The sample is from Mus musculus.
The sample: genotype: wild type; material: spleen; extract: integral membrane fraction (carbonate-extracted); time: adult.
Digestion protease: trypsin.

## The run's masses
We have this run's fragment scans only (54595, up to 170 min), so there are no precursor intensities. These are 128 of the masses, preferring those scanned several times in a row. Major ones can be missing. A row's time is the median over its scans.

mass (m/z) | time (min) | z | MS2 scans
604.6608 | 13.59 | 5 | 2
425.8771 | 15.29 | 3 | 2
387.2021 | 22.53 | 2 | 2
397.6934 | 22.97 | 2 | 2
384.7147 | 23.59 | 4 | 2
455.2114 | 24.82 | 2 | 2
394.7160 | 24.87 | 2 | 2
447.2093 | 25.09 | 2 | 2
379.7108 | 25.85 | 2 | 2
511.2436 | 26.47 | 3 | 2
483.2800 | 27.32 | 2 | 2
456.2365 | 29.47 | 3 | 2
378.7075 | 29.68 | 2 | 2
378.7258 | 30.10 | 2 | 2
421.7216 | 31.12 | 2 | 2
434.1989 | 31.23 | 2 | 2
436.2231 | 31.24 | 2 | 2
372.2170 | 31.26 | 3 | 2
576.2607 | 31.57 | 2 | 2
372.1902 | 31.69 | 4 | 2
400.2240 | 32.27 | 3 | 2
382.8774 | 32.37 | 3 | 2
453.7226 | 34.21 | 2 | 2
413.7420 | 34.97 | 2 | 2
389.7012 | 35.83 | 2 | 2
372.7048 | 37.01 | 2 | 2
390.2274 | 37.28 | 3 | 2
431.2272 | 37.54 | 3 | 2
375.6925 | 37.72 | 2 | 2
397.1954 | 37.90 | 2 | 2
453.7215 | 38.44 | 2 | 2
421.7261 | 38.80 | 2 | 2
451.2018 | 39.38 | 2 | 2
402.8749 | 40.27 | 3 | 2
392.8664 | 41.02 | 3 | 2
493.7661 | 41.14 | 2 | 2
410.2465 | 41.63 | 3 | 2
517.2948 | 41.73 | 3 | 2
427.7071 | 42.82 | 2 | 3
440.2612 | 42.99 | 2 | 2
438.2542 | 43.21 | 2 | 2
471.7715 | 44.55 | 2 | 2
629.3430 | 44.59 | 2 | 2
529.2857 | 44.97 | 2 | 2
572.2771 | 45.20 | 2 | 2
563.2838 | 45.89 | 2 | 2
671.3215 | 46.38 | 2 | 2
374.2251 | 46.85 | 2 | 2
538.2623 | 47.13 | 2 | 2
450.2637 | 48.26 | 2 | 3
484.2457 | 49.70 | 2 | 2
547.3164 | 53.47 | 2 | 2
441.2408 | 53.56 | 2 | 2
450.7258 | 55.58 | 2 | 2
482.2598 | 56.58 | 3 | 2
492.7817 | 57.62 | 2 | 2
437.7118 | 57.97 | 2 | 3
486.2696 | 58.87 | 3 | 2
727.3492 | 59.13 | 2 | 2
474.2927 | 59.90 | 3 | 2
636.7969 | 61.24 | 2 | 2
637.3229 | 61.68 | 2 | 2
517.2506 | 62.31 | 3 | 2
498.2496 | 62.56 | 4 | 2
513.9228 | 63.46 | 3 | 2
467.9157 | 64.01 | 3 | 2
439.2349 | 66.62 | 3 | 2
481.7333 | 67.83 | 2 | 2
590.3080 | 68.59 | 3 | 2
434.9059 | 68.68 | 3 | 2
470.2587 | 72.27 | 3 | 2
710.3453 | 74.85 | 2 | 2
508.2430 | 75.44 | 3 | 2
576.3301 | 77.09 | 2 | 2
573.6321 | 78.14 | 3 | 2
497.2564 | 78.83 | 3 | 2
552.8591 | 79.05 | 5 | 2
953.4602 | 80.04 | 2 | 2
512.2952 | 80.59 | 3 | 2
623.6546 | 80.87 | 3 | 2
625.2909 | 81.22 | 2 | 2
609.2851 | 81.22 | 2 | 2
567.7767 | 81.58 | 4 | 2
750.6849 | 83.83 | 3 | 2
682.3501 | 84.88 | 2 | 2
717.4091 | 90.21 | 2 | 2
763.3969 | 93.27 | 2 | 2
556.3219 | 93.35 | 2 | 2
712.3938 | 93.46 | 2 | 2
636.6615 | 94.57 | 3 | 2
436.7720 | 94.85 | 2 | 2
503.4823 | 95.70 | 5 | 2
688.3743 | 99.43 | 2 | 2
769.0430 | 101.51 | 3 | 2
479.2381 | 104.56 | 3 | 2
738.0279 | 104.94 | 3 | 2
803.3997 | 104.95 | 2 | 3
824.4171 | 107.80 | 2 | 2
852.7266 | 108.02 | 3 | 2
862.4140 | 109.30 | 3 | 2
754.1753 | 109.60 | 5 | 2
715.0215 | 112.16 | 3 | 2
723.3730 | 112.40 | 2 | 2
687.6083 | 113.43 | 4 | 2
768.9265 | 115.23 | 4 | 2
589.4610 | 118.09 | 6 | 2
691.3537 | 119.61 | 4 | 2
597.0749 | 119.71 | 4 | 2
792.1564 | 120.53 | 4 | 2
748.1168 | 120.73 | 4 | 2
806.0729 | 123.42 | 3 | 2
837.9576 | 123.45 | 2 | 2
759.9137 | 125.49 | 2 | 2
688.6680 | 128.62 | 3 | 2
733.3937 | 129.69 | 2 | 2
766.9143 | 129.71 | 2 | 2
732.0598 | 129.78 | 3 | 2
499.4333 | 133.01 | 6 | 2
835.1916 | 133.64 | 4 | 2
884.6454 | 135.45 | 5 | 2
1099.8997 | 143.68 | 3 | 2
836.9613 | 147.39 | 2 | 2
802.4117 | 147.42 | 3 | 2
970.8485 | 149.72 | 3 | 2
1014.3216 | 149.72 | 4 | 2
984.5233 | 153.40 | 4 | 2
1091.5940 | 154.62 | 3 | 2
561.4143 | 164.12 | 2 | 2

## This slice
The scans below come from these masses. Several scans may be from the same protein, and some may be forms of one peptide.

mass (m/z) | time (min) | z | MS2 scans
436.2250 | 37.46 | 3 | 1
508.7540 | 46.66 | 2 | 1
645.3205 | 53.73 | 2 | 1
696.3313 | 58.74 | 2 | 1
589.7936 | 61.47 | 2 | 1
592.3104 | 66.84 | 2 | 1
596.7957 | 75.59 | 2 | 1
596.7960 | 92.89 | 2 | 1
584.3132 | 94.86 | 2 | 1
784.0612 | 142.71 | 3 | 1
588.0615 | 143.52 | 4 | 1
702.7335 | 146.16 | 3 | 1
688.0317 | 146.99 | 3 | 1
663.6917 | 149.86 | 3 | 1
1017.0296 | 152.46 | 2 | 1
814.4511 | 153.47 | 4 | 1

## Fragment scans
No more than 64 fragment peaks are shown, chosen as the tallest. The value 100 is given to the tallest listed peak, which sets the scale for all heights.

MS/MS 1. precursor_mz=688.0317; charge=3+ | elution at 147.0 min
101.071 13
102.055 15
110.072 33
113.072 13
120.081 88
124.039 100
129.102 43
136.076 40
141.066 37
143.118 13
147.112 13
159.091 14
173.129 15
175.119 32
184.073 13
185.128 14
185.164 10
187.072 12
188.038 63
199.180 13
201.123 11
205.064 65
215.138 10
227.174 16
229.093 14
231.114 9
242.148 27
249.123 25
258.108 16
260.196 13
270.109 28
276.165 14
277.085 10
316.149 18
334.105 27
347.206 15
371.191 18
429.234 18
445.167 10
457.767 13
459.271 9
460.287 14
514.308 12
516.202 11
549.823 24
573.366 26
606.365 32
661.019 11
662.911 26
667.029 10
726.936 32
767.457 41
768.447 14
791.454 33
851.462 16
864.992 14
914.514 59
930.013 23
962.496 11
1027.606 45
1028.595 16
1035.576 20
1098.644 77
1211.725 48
Putative IDs:
#1 GM[Oxidation]EFEGAIIALFH[Carbamidomethyl]LLATR, 0.90
From: Protein transport protein Sec61 subunit alpha isoform 1 (Sec61a1, P61620)
Ions assigned: 102.055 Imm-E, 110.072 Imm-H, 120.081 Imm-F, 141.066 b2-CH4SO, 175.119 y1, 185.128 internal AI, 187.072 internal EG, 199.180 internal II-CO, 205.064 b2, 227.174 internal II, 242.148 internal GAI, 258.108 internal EGA, 270.109 b3-CH4SO, 276.165 y2, 277.085 internal M[Oxidation]E, 334.105 b3, 347.206 y3, 371.191 internal EGAI, 457.767 y7++, 460.287 y4, 514.308 y8++, 549.823 y9++, 573.366 y5, 606.365 y10++, 662.911 y11++, 726.936 y13++, 767.457 y6, 791.454 y14++, 864.992 y15++, 914.514 y7, 1027.606 y8, 1098.644 y9, 1211.725 y10

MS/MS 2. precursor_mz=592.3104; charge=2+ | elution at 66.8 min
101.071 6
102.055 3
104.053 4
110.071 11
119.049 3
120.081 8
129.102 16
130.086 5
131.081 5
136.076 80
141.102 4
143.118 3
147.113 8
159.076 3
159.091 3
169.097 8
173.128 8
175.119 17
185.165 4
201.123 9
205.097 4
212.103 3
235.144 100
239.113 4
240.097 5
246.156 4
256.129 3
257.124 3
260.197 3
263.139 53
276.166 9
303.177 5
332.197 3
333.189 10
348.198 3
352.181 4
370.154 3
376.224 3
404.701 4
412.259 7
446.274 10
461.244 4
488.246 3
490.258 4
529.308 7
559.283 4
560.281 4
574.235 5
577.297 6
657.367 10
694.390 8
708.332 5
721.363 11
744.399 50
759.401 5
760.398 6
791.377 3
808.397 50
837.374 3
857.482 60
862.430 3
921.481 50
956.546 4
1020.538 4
Putative IDs:
#1 YVISQM[Oxidation]LSAR, 0.99
From: Protein transport protein Sec61 subunit alpha isoform 1 (Sec61a1, P61620)
Ions assigned: 101.071 Imm-Q, 104.053 Imm-M, 131.081 internal SA-CO, 136.076 Imm-Y, 159.076 internal SA, 173.128 internal IS-CO, 175.119 y1, 201.123 internal IS, 235.144 a2, 246.156 y2, 263.139 b2, 333.189 y3, 352.181 y6-H2O++, 376.224 b3, 404.701 y7++, 446.274 y4, 461.244 y8++, 529.308 y5-CH4SO, 657.367 y6-CH4SO, 721.363 y6, 744.399 y7-CH4SO, 791.377 y7-NH3, 808.397 y7, 857.482 y8-CH4SO, 921.481 y8, 956.546 y9-CH4SO, 1020.538 y9

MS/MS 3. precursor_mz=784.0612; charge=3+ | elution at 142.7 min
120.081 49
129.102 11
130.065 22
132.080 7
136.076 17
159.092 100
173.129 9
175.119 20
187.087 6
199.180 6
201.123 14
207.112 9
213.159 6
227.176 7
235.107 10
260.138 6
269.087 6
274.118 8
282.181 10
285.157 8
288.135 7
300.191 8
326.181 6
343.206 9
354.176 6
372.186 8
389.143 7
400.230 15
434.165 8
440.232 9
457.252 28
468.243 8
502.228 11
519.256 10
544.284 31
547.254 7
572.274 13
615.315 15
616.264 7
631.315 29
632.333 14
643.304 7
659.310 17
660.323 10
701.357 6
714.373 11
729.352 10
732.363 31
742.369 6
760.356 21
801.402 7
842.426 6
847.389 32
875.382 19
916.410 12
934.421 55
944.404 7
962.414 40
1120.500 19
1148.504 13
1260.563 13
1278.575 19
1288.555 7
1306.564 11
Putative IDs:
#1 FSGNLLVS[Formyl]LLGTWSDTSSGGPAR, 0.15
#2 FSGNLLVSLLGTWS[Formyl]DTSSGGPAR, 0.15
#3 FSGNLLVSLLGT[Formyl]WSDTSSGGPAR, 0.15
#4 FSGNLLVSLLGTWSDTS[Formyl]SGGPAR, 0.10
#5 none of these, 0.45
From: Protein transport protein Sec61 subunit alpha isoform 1 (Sec61a1, P61620), if the peptide is right
Ions assigned (top candidate): 120.081 Imm-F, 159.092 Imm-W, 175.119 y1, 199.180 internal LL-CO, 207.112 a2, 213.159 internal LV, 227.176 internal LL, 235.107 b2, 260.138 internal TW-CO, 274.118 b3-H2O, 285.157 internal GNL, 288.135 internal TW, 326.181 y3-NH3, 343.206 y3, 372.186 internal SGNL, 389.143 b4-NH3, 400.230 y4, 457.252 y5, 502.228 b5-NH3, 519.256 b5, 544.284 y6, 615.315 b6-NH3, 631.315 y7, 632.333 b6, 732.363 y8, 847.389 y9, 916.410 y10-H2O, 934.421 y10, 1120.500 y11, 1260.563 y13-H2O, 1278.575 y13

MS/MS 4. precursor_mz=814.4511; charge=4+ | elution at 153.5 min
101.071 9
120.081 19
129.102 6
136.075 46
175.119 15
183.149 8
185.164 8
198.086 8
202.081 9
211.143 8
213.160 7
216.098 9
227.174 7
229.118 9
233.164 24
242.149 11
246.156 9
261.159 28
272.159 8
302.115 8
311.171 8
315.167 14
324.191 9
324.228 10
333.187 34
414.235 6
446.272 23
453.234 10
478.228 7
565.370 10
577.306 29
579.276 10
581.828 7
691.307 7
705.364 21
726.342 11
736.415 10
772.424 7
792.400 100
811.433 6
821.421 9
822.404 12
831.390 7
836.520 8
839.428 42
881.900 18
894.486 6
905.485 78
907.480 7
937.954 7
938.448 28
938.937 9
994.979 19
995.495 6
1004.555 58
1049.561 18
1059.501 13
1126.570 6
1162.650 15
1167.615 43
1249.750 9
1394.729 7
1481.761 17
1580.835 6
Against scan 2, this peptide measures about 2071.17 Da heavier. Shared peaks include scan 2's y1, y2, y3 and y4.
Putative IDs:
#1 LFYTSNIPIILQSALVSNLYVISQMLSAR, 0.99
From: Protein transport protein Sec61 subunit alpha isoform 1 (Sec61a1, P61620)
Ions assigned: 101.071 Imm-Q, 120.081 Imm-F, 136.075 Imm-Y, 175.119 y1, 183.149 internal IP-CO, 185.164 internal LV-CO, 198.086 internal QS-H2O, 202.081 internal SN, 211.143 internal IP, 213.160 internal LV, 216.098 internal QS, 227.174 internal II, 233.164 a2, 242.149 internal LQ, 246.156 y2, 261.159 b2, 272.159 internal SAL, 315.167 internal SNI, 324.228 internal IPI, 333.187 y3, 414.235 internal LVSN, 446.272 y4, 478.228 internal SNLY, 565.370 internal PIILQ, 577.306 y5, 705.364 y6, 726.342 b6, 792.400 y7, 811.433 a7, 821.421 b7-H2O, 822.404 b7-NH3, 839.428 b7, 905.485 y8, 1004.555 y9, 1049.561 b9, 1162.650 b10, 1167.615 y10, 1394.729 y12, 1481.761 y13, 1580.835 y14

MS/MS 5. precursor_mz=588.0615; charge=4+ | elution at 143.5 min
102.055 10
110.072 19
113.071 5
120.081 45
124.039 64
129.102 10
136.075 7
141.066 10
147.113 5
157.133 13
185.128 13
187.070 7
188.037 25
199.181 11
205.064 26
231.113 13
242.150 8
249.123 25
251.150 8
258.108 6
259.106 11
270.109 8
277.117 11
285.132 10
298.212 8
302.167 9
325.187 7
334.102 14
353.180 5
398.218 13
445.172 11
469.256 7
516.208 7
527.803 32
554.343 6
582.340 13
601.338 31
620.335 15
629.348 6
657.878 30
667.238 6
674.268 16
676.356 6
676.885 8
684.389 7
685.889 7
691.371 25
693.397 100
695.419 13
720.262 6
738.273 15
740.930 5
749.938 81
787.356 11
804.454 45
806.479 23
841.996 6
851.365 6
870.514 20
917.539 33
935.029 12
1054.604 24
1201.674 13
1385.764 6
Relative to scan 1, this peptide measures about 287.14 Da heavier. Shared peaks include that scan's b2 and b3. Shifted by that mass, divided by the ion's charge: that scan's y6 to 1054.604 (y9 here), y7 to 1201.674 (y10 here), y7++ to 601.338 (y10++ here), y8++ to 657.878 (y11++ here), y9++ to 693.397 (y12++ here).
Putative IDs:
#1 GM[Oxidation]EFEGAIIALFHLLATRTDK, 0.99
From: Protein transport protein Sec61 subunit alpha isoform 1 (Sec61a1, P61620)
Ions assigned: 102.055 Imm-E, 110.072 Imm-H, 120.081 Imm-F, 129.102 y1-H2O, 141.066 b2-CH4SO, 147.113 y1, 157.133 internal AI-CO, 185.128 internal AI, 187.070 internal EG, 205.064 b2, 242.150 internal GAI, 249.123 internal EF-CO, 251.150 internal HL, 258.108 internal EGA, 259.106 internal EF-H2O, 270.109 b3-CH4SO, 277.117 internal EF, 285.132 internal FH, 298.212 internal AII, 334.102 b3, 398.218 internal LFH, 469.256 internal ALFH, 527.803 y9++, 601.338 y10++, 620.335 y5, 657.878 y11++, 667.238 b6, 684.389 y12-H2O++, 691.371 y6, 693.397 y12++, 720.262 b7-H2O, 738.273 b7, 740.930 y13-H2O++, 749.938 y13++, 787.356 b8-CH4SO, 804.454 y7, 806.479 y14++, 841.996 y15++, 851.365 b8, 870.514 y16++, 917.539 y8, 935.029 y17++, 1054.604 y9, 1201.674 y10

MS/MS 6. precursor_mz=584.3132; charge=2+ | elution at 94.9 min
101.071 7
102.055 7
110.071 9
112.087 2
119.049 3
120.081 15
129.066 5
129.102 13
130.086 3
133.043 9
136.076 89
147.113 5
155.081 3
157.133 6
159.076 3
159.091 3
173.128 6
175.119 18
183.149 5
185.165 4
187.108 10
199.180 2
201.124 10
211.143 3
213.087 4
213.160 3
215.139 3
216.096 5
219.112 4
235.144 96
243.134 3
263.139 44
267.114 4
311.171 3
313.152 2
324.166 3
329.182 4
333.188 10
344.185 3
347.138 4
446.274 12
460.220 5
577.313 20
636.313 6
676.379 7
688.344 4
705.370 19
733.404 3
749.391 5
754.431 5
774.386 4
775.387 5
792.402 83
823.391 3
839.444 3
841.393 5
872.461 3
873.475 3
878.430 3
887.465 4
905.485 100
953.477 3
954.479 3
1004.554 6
Relative to scan 2, this peptide measures about 15.99 Da lighter. The peaks in common include scan 2's b2, y1, y3 and y4. Moved by the same mass: that scan's y6 to 705.370, y7 to 792.402, y8 to 905.485, y9 to 1004.554.
Putative IDs:
#1 YVISQMLSAR, 0.99
From: Protein transport protein Sec61 subunit alpha isoform 1 (Sec61a1, P61620)
Ions assigned: 101.071 Imm-Q, 112.087 Imm-R-NH3, 136.076 Imm-Y, 159.076 internal SA, 173.128 internal IS-CO, 175.119 y1, 185.165 internal VI-CO, 201.124 internal IS, 213.160 internal VI, 216.096 internal SQ, 235.144 a2, 263.139 b2, 311.171 internal ISQ-H2O, 329.182 internal ISQ, 333.188 y3, 344.185 y6-H2O++, 347.138 internal SQM, 446.274 y4, 460.220 internal ISQM, 577.313 y5, 688.344 y6-NH3, 705.370 y6, 774.386 y7-H2O, 792.402 y7, 905.485 y8, 1004.554 y9

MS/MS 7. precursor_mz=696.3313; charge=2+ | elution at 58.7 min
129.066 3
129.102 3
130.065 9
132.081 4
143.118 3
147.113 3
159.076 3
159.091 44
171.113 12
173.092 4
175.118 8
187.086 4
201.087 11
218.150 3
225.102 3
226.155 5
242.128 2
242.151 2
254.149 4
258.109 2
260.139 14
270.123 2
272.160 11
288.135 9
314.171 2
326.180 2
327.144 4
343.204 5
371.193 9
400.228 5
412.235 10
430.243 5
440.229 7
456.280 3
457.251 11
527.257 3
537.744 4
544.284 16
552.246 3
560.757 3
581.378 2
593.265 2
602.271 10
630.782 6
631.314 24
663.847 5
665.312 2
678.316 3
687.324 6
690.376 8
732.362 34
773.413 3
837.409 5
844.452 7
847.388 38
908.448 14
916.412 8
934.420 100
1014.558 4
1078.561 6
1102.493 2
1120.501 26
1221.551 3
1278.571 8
Putative IDs:
#1 LGTWSDTSSGGPAR, 0.99
From: Protein transport protein Sec61 subunit alpha isoform 1 (Sec61a1, P61620)
Ions assigned: 143.118 a2, 159.076 internal GT, 159.091 Imm-W, 171.113 b2, 175.118 y1, 254.149 b3-H2O, 260.139 internal TW-CO, 270.123 internal TW-H2O, 272.160 b3, 288.135 internal TW, 326.180 y3-NH3, 343.204 y3, 400.228 y4, 440.229 b4-H2O, 457.251 y5, 527.257 b5-H2O, 544.284 y6, 552.246 y11-NH3++, 560.757 y11++, 602.271 y12-H2O++, 630.782 y13-H2O++, 631.314 y7, 687.324 parent-H2O++, 732.362 y8, 847.388 y9, 916.412 y10-H2O, 934.420 y10, 1102.493 y11-H2O, 1120.501 y11, 1221.551 y12, 1278.571 y13

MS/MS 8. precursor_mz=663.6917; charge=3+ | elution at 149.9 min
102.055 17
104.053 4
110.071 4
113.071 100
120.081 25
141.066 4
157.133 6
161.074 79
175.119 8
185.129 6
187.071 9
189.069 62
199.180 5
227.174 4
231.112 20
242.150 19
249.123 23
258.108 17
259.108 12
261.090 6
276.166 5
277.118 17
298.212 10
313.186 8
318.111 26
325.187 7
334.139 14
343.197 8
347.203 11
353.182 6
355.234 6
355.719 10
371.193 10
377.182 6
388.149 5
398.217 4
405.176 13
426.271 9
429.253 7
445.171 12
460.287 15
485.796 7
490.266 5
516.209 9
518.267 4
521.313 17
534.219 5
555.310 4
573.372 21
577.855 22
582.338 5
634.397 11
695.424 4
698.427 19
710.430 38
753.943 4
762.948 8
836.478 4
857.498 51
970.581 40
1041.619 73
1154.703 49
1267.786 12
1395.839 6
Relative to scan 1, the neutral mass is about 73.02 Da lighter. The peaks in common include that scan's y1, y2, y3, y4 and y5.
Putative IDs:
#1 GMEFEGAIIALFHLLATR, 0.99
From: Protein transport protein Sec61 subunit alpha isoform 1 (Sec61a1, P61620)
Ions assigned: 102.055 Imm-E, 104.053 Imm-M, 110.071 Imm-H, 120.081 Imm-F, 157.133 internal AI-CO, 161.074 a2, 175.119 y1, 185.129 internal AI, 187.071 internal EG, 189.069 b2, 199.180 internal II-CO, 227.174 internal II, 242.150 internal GAI, 249.123 internal EF-CO, 258.108 internal EGA, 259.108 internal EF-H2O, 261.090 internal ME, 276.166 y2, 277.118 internal EF, 298.212 internal AII, 318.111 b3, 334.139 internal FEG, 347.203 y3, 355.234 internal GAII, 355.719 y6++, 371.193 internal EGAI, 398.217 internal LFH, 405.176 internal FEGA, 429.253 y7++, 460.287 y4, 485.796 y8++, 521.313 y9++, 573.372 y5, 577.855 y10++, 634.397 y11++, 698.427 y13++, 710.430 y6, 753.943 y14-H2O++, 762.948 y14++, 836.478 y15++, 857.498 y7, 970.581 y8, 1041.619 y9, 1154.703 y10, 1267.786 y11, 1395.839 y13

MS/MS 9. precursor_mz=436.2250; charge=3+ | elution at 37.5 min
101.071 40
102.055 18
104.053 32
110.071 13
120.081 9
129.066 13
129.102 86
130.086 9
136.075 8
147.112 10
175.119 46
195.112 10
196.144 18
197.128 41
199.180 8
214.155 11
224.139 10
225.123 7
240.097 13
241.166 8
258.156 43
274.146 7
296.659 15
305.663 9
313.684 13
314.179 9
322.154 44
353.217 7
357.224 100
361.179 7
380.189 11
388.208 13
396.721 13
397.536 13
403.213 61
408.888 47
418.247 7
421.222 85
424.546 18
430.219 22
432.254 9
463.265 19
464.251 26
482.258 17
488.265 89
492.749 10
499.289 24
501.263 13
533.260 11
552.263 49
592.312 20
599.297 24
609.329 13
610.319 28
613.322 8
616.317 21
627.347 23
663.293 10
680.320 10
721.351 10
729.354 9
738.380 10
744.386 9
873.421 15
Putative IDs:
#1 QLKEQQMVM[Oxidation]R, 0.99
From: Protein transport protein Sec61 subunit alpha isoform 1 (Sec61a1, P61620) (or a close relative)
Ions assigned: 101.071 a1, 102.055 Imm-E, 104.053 Imm-M, 175.119 y1, 214.155 a2, 224.139 b2-H2O, 225.123 b2-NH3, 258.156 y2-CH4SO, 305.663 b5-NH3++, 314.179 b5++, 322.154 y2, 353.217 b3-NH3, 357.224 y3-CH4SO, 403.213 y3-H2O, 421.222 y3, 430.219 parent-H2O+++, 482.258 b4-NH3, 488.265 y4-CH4SO, 499.289 b4, 501.263 y8-CH4SO++, 533.260 y8++, 552.263 y4, 609.329 b5-H2O, 610.319 b5-NH3, 627.347 b5, 663.293 y5-NH3, 680.320 y5, 738.380 b6-NH3, 744.386 y6-CH4SO, 873.421 y7-CH4SO

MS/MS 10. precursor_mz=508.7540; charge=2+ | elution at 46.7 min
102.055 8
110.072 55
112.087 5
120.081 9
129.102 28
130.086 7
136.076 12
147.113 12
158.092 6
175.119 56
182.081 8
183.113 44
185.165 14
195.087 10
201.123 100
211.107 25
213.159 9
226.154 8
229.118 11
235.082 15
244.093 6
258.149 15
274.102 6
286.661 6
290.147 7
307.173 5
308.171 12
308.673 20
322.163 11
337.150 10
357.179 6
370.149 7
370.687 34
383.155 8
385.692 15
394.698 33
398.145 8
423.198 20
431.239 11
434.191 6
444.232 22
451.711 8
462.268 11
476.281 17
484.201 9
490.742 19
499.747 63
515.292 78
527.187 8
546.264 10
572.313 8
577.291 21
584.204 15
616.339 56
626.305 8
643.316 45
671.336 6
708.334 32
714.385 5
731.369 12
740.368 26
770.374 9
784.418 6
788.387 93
Putative IDs:
#1 EVGDTPKDR, 0.99
From: Protein transport protein Sec61 subunit alpha isoform 1 (Sec61a1, P61620) (or a close relative)
Ions assigned: 102.055 a1, 112.087 Imm-R-NH3, 158.092 y1-NH3, 175.119 y1, 201.123 a2, 211.107 b2-H2O, 226.154 internal PK, 229.118 b2, 258.149 y4++, 274.102 internal GDT, 290.147 y2, 308.673 y5++, 357.179 y6-H2O++, 383.155 b4-H2O, 385.692 y7-H2O++, 394.698 y7++, 444.232 y8++, 484.201 b5-H2O, 499.747 parent-H2O++, 515.292 y4, 616.339 y5, 731.369 y6, 770.374 y7-H2O, 788.387 y7

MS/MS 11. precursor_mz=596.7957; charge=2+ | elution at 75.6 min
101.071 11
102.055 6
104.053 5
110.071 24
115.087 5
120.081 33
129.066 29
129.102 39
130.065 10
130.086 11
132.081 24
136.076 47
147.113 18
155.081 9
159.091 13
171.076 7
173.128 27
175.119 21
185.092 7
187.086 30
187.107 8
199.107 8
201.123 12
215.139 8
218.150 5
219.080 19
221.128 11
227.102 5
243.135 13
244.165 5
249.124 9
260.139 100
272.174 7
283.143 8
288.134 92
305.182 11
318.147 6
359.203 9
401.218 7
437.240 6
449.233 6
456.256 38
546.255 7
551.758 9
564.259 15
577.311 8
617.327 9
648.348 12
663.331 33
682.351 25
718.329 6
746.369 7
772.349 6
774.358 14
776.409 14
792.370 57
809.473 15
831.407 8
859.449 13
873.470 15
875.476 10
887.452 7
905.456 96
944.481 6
Putative IDs:
#1 TWIEVS[Formyl]GSSAK, 0.85
#2 TWIEVSGS[Formyl]SAK, 0.05
From: Protein transport protein Sec61 subunit alpha isoform 1 (Sec61a1, P61620) (or a close relative)
Ions assigned (top candidate): 102.055 Imm-E, 129.102 y1-H2O, 130.086 y1-NH3, 147.113 y1, 159.091 Imm-W, 201.123 y2-NH3, 215.139 internal IE-CO, 218.150 y2, 243.135 internal IE, 260.139 a2, 288.134 b2, 305.182 y3, 401.218 b3, 449.233 y5, 546.255 y6-H2O, 564.259 y6, 663.331 y7, 774.358 y8-H2O, 792.370 y8, 887.452 y9-H2O, 905.456 y9

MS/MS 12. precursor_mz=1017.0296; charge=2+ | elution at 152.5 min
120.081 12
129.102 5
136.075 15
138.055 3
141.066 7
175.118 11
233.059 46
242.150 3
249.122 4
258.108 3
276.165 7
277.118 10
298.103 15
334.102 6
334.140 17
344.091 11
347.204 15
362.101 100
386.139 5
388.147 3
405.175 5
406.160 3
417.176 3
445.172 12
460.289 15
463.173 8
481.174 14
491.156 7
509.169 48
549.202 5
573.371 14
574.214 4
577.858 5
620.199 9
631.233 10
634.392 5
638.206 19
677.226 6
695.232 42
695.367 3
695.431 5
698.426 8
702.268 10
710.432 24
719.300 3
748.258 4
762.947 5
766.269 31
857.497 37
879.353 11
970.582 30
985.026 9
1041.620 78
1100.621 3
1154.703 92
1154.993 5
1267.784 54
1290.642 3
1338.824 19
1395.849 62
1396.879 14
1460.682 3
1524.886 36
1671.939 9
Compared with scan 1, this peptide measures about 29.03 Da lighter. Recurring here: scan 1's y1, y2, y3, y4 and y5.
Putative IDs:
#1 [Formyl]-GM[Oxidation]EFEGAIIALFHLLATR, 0.90
From: Protein transport protein Sec61 subunit alpha isoform 1 (Sec61a1, P61620)
Ions assigned: 120.081 Imm-F, 175.118 y1, 233.059 b2, 242.150 internal GAI, 249.122 internal EF-CO, 258.108 internal EGA, 276.165 y2, 277.118 internal EF, 298.103 b3-CH4SO, 334.102 a3, 334.140 internal FEG, 344.091 b3-H2O, 347.204 y3, 362.101 b3, 388.147 internal EFE-H2O, 405.175 internal FEGA, 406.160 internal EFE, 445.172 b4-CH4SO, 460.289 y4, 481.174 a4, 491.156 b4-H2O, 509.169 b4, 573.371 y5, 574.214 b5-CH4SO, 577.858 y10++, 620.199 b5-H2O, 631.233 b6-CH4SO, 634.392 y11++, 638.206 b5, 677.226 b6-H2O, 695.232 b6, 698.426 y13++, 702.268 b7-CH4SO, 710.432 y6, 748.258 b7-H2O, 762.947 y14++, 766.269 b7, 857.497 y7, 879.353 b8, 970.582 y8, 985.026 parent-CH4SO++, 1041.620 y9, 1154.703 y10, 1267.784 y11, 1338.824 y12, 1395.849 y13, 1460.682 b13, 1524.886 y14

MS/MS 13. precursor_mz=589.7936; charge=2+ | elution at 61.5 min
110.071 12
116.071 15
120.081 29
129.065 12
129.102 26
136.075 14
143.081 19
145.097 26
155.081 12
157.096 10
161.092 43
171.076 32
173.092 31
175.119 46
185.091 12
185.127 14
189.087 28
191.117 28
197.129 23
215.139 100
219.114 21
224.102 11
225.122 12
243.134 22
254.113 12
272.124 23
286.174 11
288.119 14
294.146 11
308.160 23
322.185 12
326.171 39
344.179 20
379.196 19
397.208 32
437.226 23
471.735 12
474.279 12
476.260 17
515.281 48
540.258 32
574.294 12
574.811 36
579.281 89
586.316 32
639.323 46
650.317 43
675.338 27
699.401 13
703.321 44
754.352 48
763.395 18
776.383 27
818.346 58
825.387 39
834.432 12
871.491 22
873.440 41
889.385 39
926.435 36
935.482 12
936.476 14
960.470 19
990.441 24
Putative IDs:
#1 AFSPTTVNT[Formyl]GR, 0.80
#2 none of these, 0.20
From: Protein transport protein Sec61 subunit alpha isoform 1 (Sec61a1, P61620), if the peptide is right
Ions assigned: 120.081 Imm-F, 175.119 y1, 191.117 a2, 219.114 b2, 437.226 y8++, 471.735 y9-H2O++, 574.294 y5, 675.338 y6, 776.383 y7, 873.440 y8, 960.470 y9

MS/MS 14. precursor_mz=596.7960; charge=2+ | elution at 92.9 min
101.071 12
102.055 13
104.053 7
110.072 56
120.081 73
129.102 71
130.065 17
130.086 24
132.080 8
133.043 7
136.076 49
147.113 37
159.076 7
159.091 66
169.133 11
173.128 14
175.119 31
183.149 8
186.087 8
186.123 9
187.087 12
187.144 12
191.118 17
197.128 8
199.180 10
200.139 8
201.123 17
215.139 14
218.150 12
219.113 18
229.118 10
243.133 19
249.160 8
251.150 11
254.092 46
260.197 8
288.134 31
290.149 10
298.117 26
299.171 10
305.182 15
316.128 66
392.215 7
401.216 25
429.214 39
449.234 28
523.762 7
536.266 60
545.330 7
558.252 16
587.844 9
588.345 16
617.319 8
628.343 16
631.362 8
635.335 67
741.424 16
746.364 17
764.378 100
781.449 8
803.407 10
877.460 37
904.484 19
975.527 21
Same precursor as scan 11, but 17 min later. A modification may sit on another residue here, which would move the fragments between the two sites. Shared peaks include that scan's y1, y2, y3 and y5.
Putative IDs:
#1 [Formyl]-TWIEVSGSSAK, 0.85
#2 none of these, 0.15
From: Protein transport protein Sec61 subunit alpha isoform 1 (Sec61a1, P61620) (or a close relative)
Ions assigned: 102.055 a1, 129.102 y1-H2O, 130.086 y1-NH3, 147.113 y1, 159.076 internal SA, 159.091 Imm-W, 200.139 y2-H2O, 201.123 y2-NH3, 215.139 internal IE-CO, 218.150 y2, 229.118 internal EV, 243.133 internal IE, 288.134 a2, 298.117 b2-H2O, 305.182 y3, 316.128 b2, 392.215 y4, 401.216 a3, 429.214 b3, 449.234 y5, 523.762 y10-NH3++, 536.266 y6, 558.252 b4, 617.319 y7-H2O, 635.335 y7, 746.364 y8-H2O, 764.378 y8, 877.460 y9

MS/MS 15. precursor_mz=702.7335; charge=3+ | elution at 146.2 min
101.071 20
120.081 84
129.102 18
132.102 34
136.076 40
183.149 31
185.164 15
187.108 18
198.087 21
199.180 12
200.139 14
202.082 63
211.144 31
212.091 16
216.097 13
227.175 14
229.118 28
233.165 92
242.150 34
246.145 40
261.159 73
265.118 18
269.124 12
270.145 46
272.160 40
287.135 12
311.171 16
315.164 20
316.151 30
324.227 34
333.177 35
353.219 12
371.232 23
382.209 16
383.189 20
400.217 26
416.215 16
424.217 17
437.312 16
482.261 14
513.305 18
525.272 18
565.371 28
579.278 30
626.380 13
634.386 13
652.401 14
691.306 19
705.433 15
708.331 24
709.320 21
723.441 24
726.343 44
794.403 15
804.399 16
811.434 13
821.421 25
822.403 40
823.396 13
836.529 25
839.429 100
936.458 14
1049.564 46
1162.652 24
Against scan 4, this peptide measures about 1148.60 Da lighter. The peaks in common include that scan's b2, b6, b7, b9 and b10.
Putative IDs:
#1 LFYTSNIPIILQSALVSNL, 0.99
From: Protein transport protein Sec61 subunit alpha isoform 1 (Sec61a1, P61620) (or a close relative)
Ions assigned: 101.071 Imm-Q, 120.081 Imm-F, 132.102 y1, 136.076 Imm-Y, 183.149 internal IP-CO, 187.108 internal VS, 198.087 internal QS-H2O, 199.180 internal II-CO, 202.082 internal SN, 211.144 internal IP, 216.097 internal QS, 227.175 internal II, 229.118 y2-NH3, 233.165 a2, 242.150 internal LQ, 246.145 y2, 261.159 b2, 265.118 internal YT, 269.124 internal QSA-H2O, 272.160 internal SAL, 287.135 internal QSA, 315.164 y3-H2O, 316.151 y3-NH3, 324.227 internal IPI, 333.177 y3, 371.232 internal SALV, 400.217 internal LQSA, 416.215 internal TSNI, 437.312 internal IPII, 525.272 b4, 565.371 internal PIILQ, 652.401 internal PIILQS, 708.331 b6-H2O, 709.320 b6-NH3, 726.343 b6, 811.434 a7, 821.421 b7-H2O, 822.403 b7-NH3, 839.429 b7, 1049.564 b9, 1162.652 b10

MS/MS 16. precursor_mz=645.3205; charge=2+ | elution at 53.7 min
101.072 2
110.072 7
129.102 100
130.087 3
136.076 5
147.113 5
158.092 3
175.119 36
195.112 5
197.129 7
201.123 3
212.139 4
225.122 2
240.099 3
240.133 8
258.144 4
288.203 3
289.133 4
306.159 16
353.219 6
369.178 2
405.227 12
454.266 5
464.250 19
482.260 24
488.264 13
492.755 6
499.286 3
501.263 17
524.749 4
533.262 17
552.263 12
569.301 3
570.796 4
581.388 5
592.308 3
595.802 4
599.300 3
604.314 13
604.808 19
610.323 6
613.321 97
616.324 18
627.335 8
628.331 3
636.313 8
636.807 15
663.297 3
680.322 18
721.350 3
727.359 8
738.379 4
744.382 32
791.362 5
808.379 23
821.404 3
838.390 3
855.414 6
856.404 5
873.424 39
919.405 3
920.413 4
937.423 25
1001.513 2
Relative to scan 9, this peptide measures about 17.03 Da lighter. The peaks in common include that scan's y1, y4, y5 and y8++. Moved by the same mass: scan 9's b4 to 482.260, b5 to 610.323.
Putative IDs:
#1 [Gln->pyro-Glu]-QLKEQQM[Oxidation]VMR, 0.99
From: Protein transport protein Sec61 subunit alpha isoform 1 (Sec61a1, P61620) (or a close relative)
Ions assigned: 101.072 Imm-Q, 158.092 y1-NH3, 175.119 y1, 197.129 a2, 225.122 b2, 289.133 y2-NH3, 306.159 y2, 353.219 b3, 405.227 y3, 454.266 a4, 464.250 b4-H2O, 482.260 b4, 488.264 y4-CH4SO, 499.286 internal LKEQ, 501.263 y8-CH4SO++, 524.749 y8-NH3++, 533.262 y8++, 552.263 y4, 592.308 b5-H2O, 610.323 b5, 613.321 parent-CH4SO++, 616.324 y5-CH4SO, 636.313 parent-H2O++, 636.807 parent-NH3++, 663.297 y5-NH3, 680.322 y5, 721.350 b6-NH3, 738.379 b6, 744.382 y6-CH4SO, 791.362 y6-NH3, 808.379 y6, 873.424 y7-CH4SO, 919.405 y7-H2O, 937.423 y7, 1001.513 y8-CH4SO

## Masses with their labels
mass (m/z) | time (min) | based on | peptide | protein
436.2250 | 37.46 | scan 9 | QLKEQQMVM[Oxidation]R | Sec61a1 (or a close relative)
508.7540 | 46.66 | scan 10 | EVGDTPKDR | Sec61a1 (or a close relative)
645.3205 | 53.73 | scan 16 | [Gln->pyro-Glu]-QLKEQQM[Oxidation]VMR | Sec61a1 (or a close relative)
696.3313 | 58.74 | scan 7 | LGTWSDTSSGGPAR | Sec61a1
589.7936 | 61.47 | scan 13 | AFSPTTVNT[Formyl]GR (uncertain) | Sec61a1, if the peptide is right
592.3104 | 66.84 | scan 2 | YVISQM[Oxidation]LSAR | Sec61a1
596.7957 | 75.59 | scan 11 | TWIEVS[Formyl]GSSAK (site uncertain) | Sec61a1 (or a close relative)
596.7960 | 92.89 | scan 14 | [Formyl]-TWIEVSGSSAK | Sec61a1 (or a close relative)
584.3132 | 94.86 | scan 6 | YVISQMLSAR | Sec61a1
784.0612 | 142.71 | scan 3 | FSGNLLVS[Formyl]LLGTWSDTSSGGPAR (only a guess) | Sec61a1, if the peptide is right
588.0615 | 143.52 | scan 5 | GM[Oxidation]EFEGAIIALFHLLATRTDK | Sec61a1
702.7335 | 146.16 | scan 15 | LFYTSNIPIILQSALVSNL | Sec61a1 (or a close relative)
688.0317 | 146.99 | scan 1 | GM[Oxidation]EFEGAIIALFH[Carbamidomethyl]LLATR | Sec61a1
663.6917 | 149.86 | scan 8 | GMEFEGAIIALFHLLATR | Sec61a1
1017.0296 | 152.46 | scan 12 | [Formyl]-GM[Oxidation]EFEGAIIALFHLLATR | Sec61a1
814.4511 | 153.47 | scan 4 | LFYTSNIPIILQSALVSNLYVISQMLSAR | Sec61a1

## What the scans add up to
- Scans 1, 2, 4, 5, 6, 7, 8, 9, 10, 11, 12, 14, 15 and 16: 9 peptides of Protein transport protein Sec61 subunit alpha isoform 1 (Sec61a1, P61620). These scans cover residues 101-109, 206-226, 283-311, 321-334, 378-388 and 393-402 of its 476 residues. 4 of the peptides could also come from a close relative. Scans 3 and 13 may belong here too.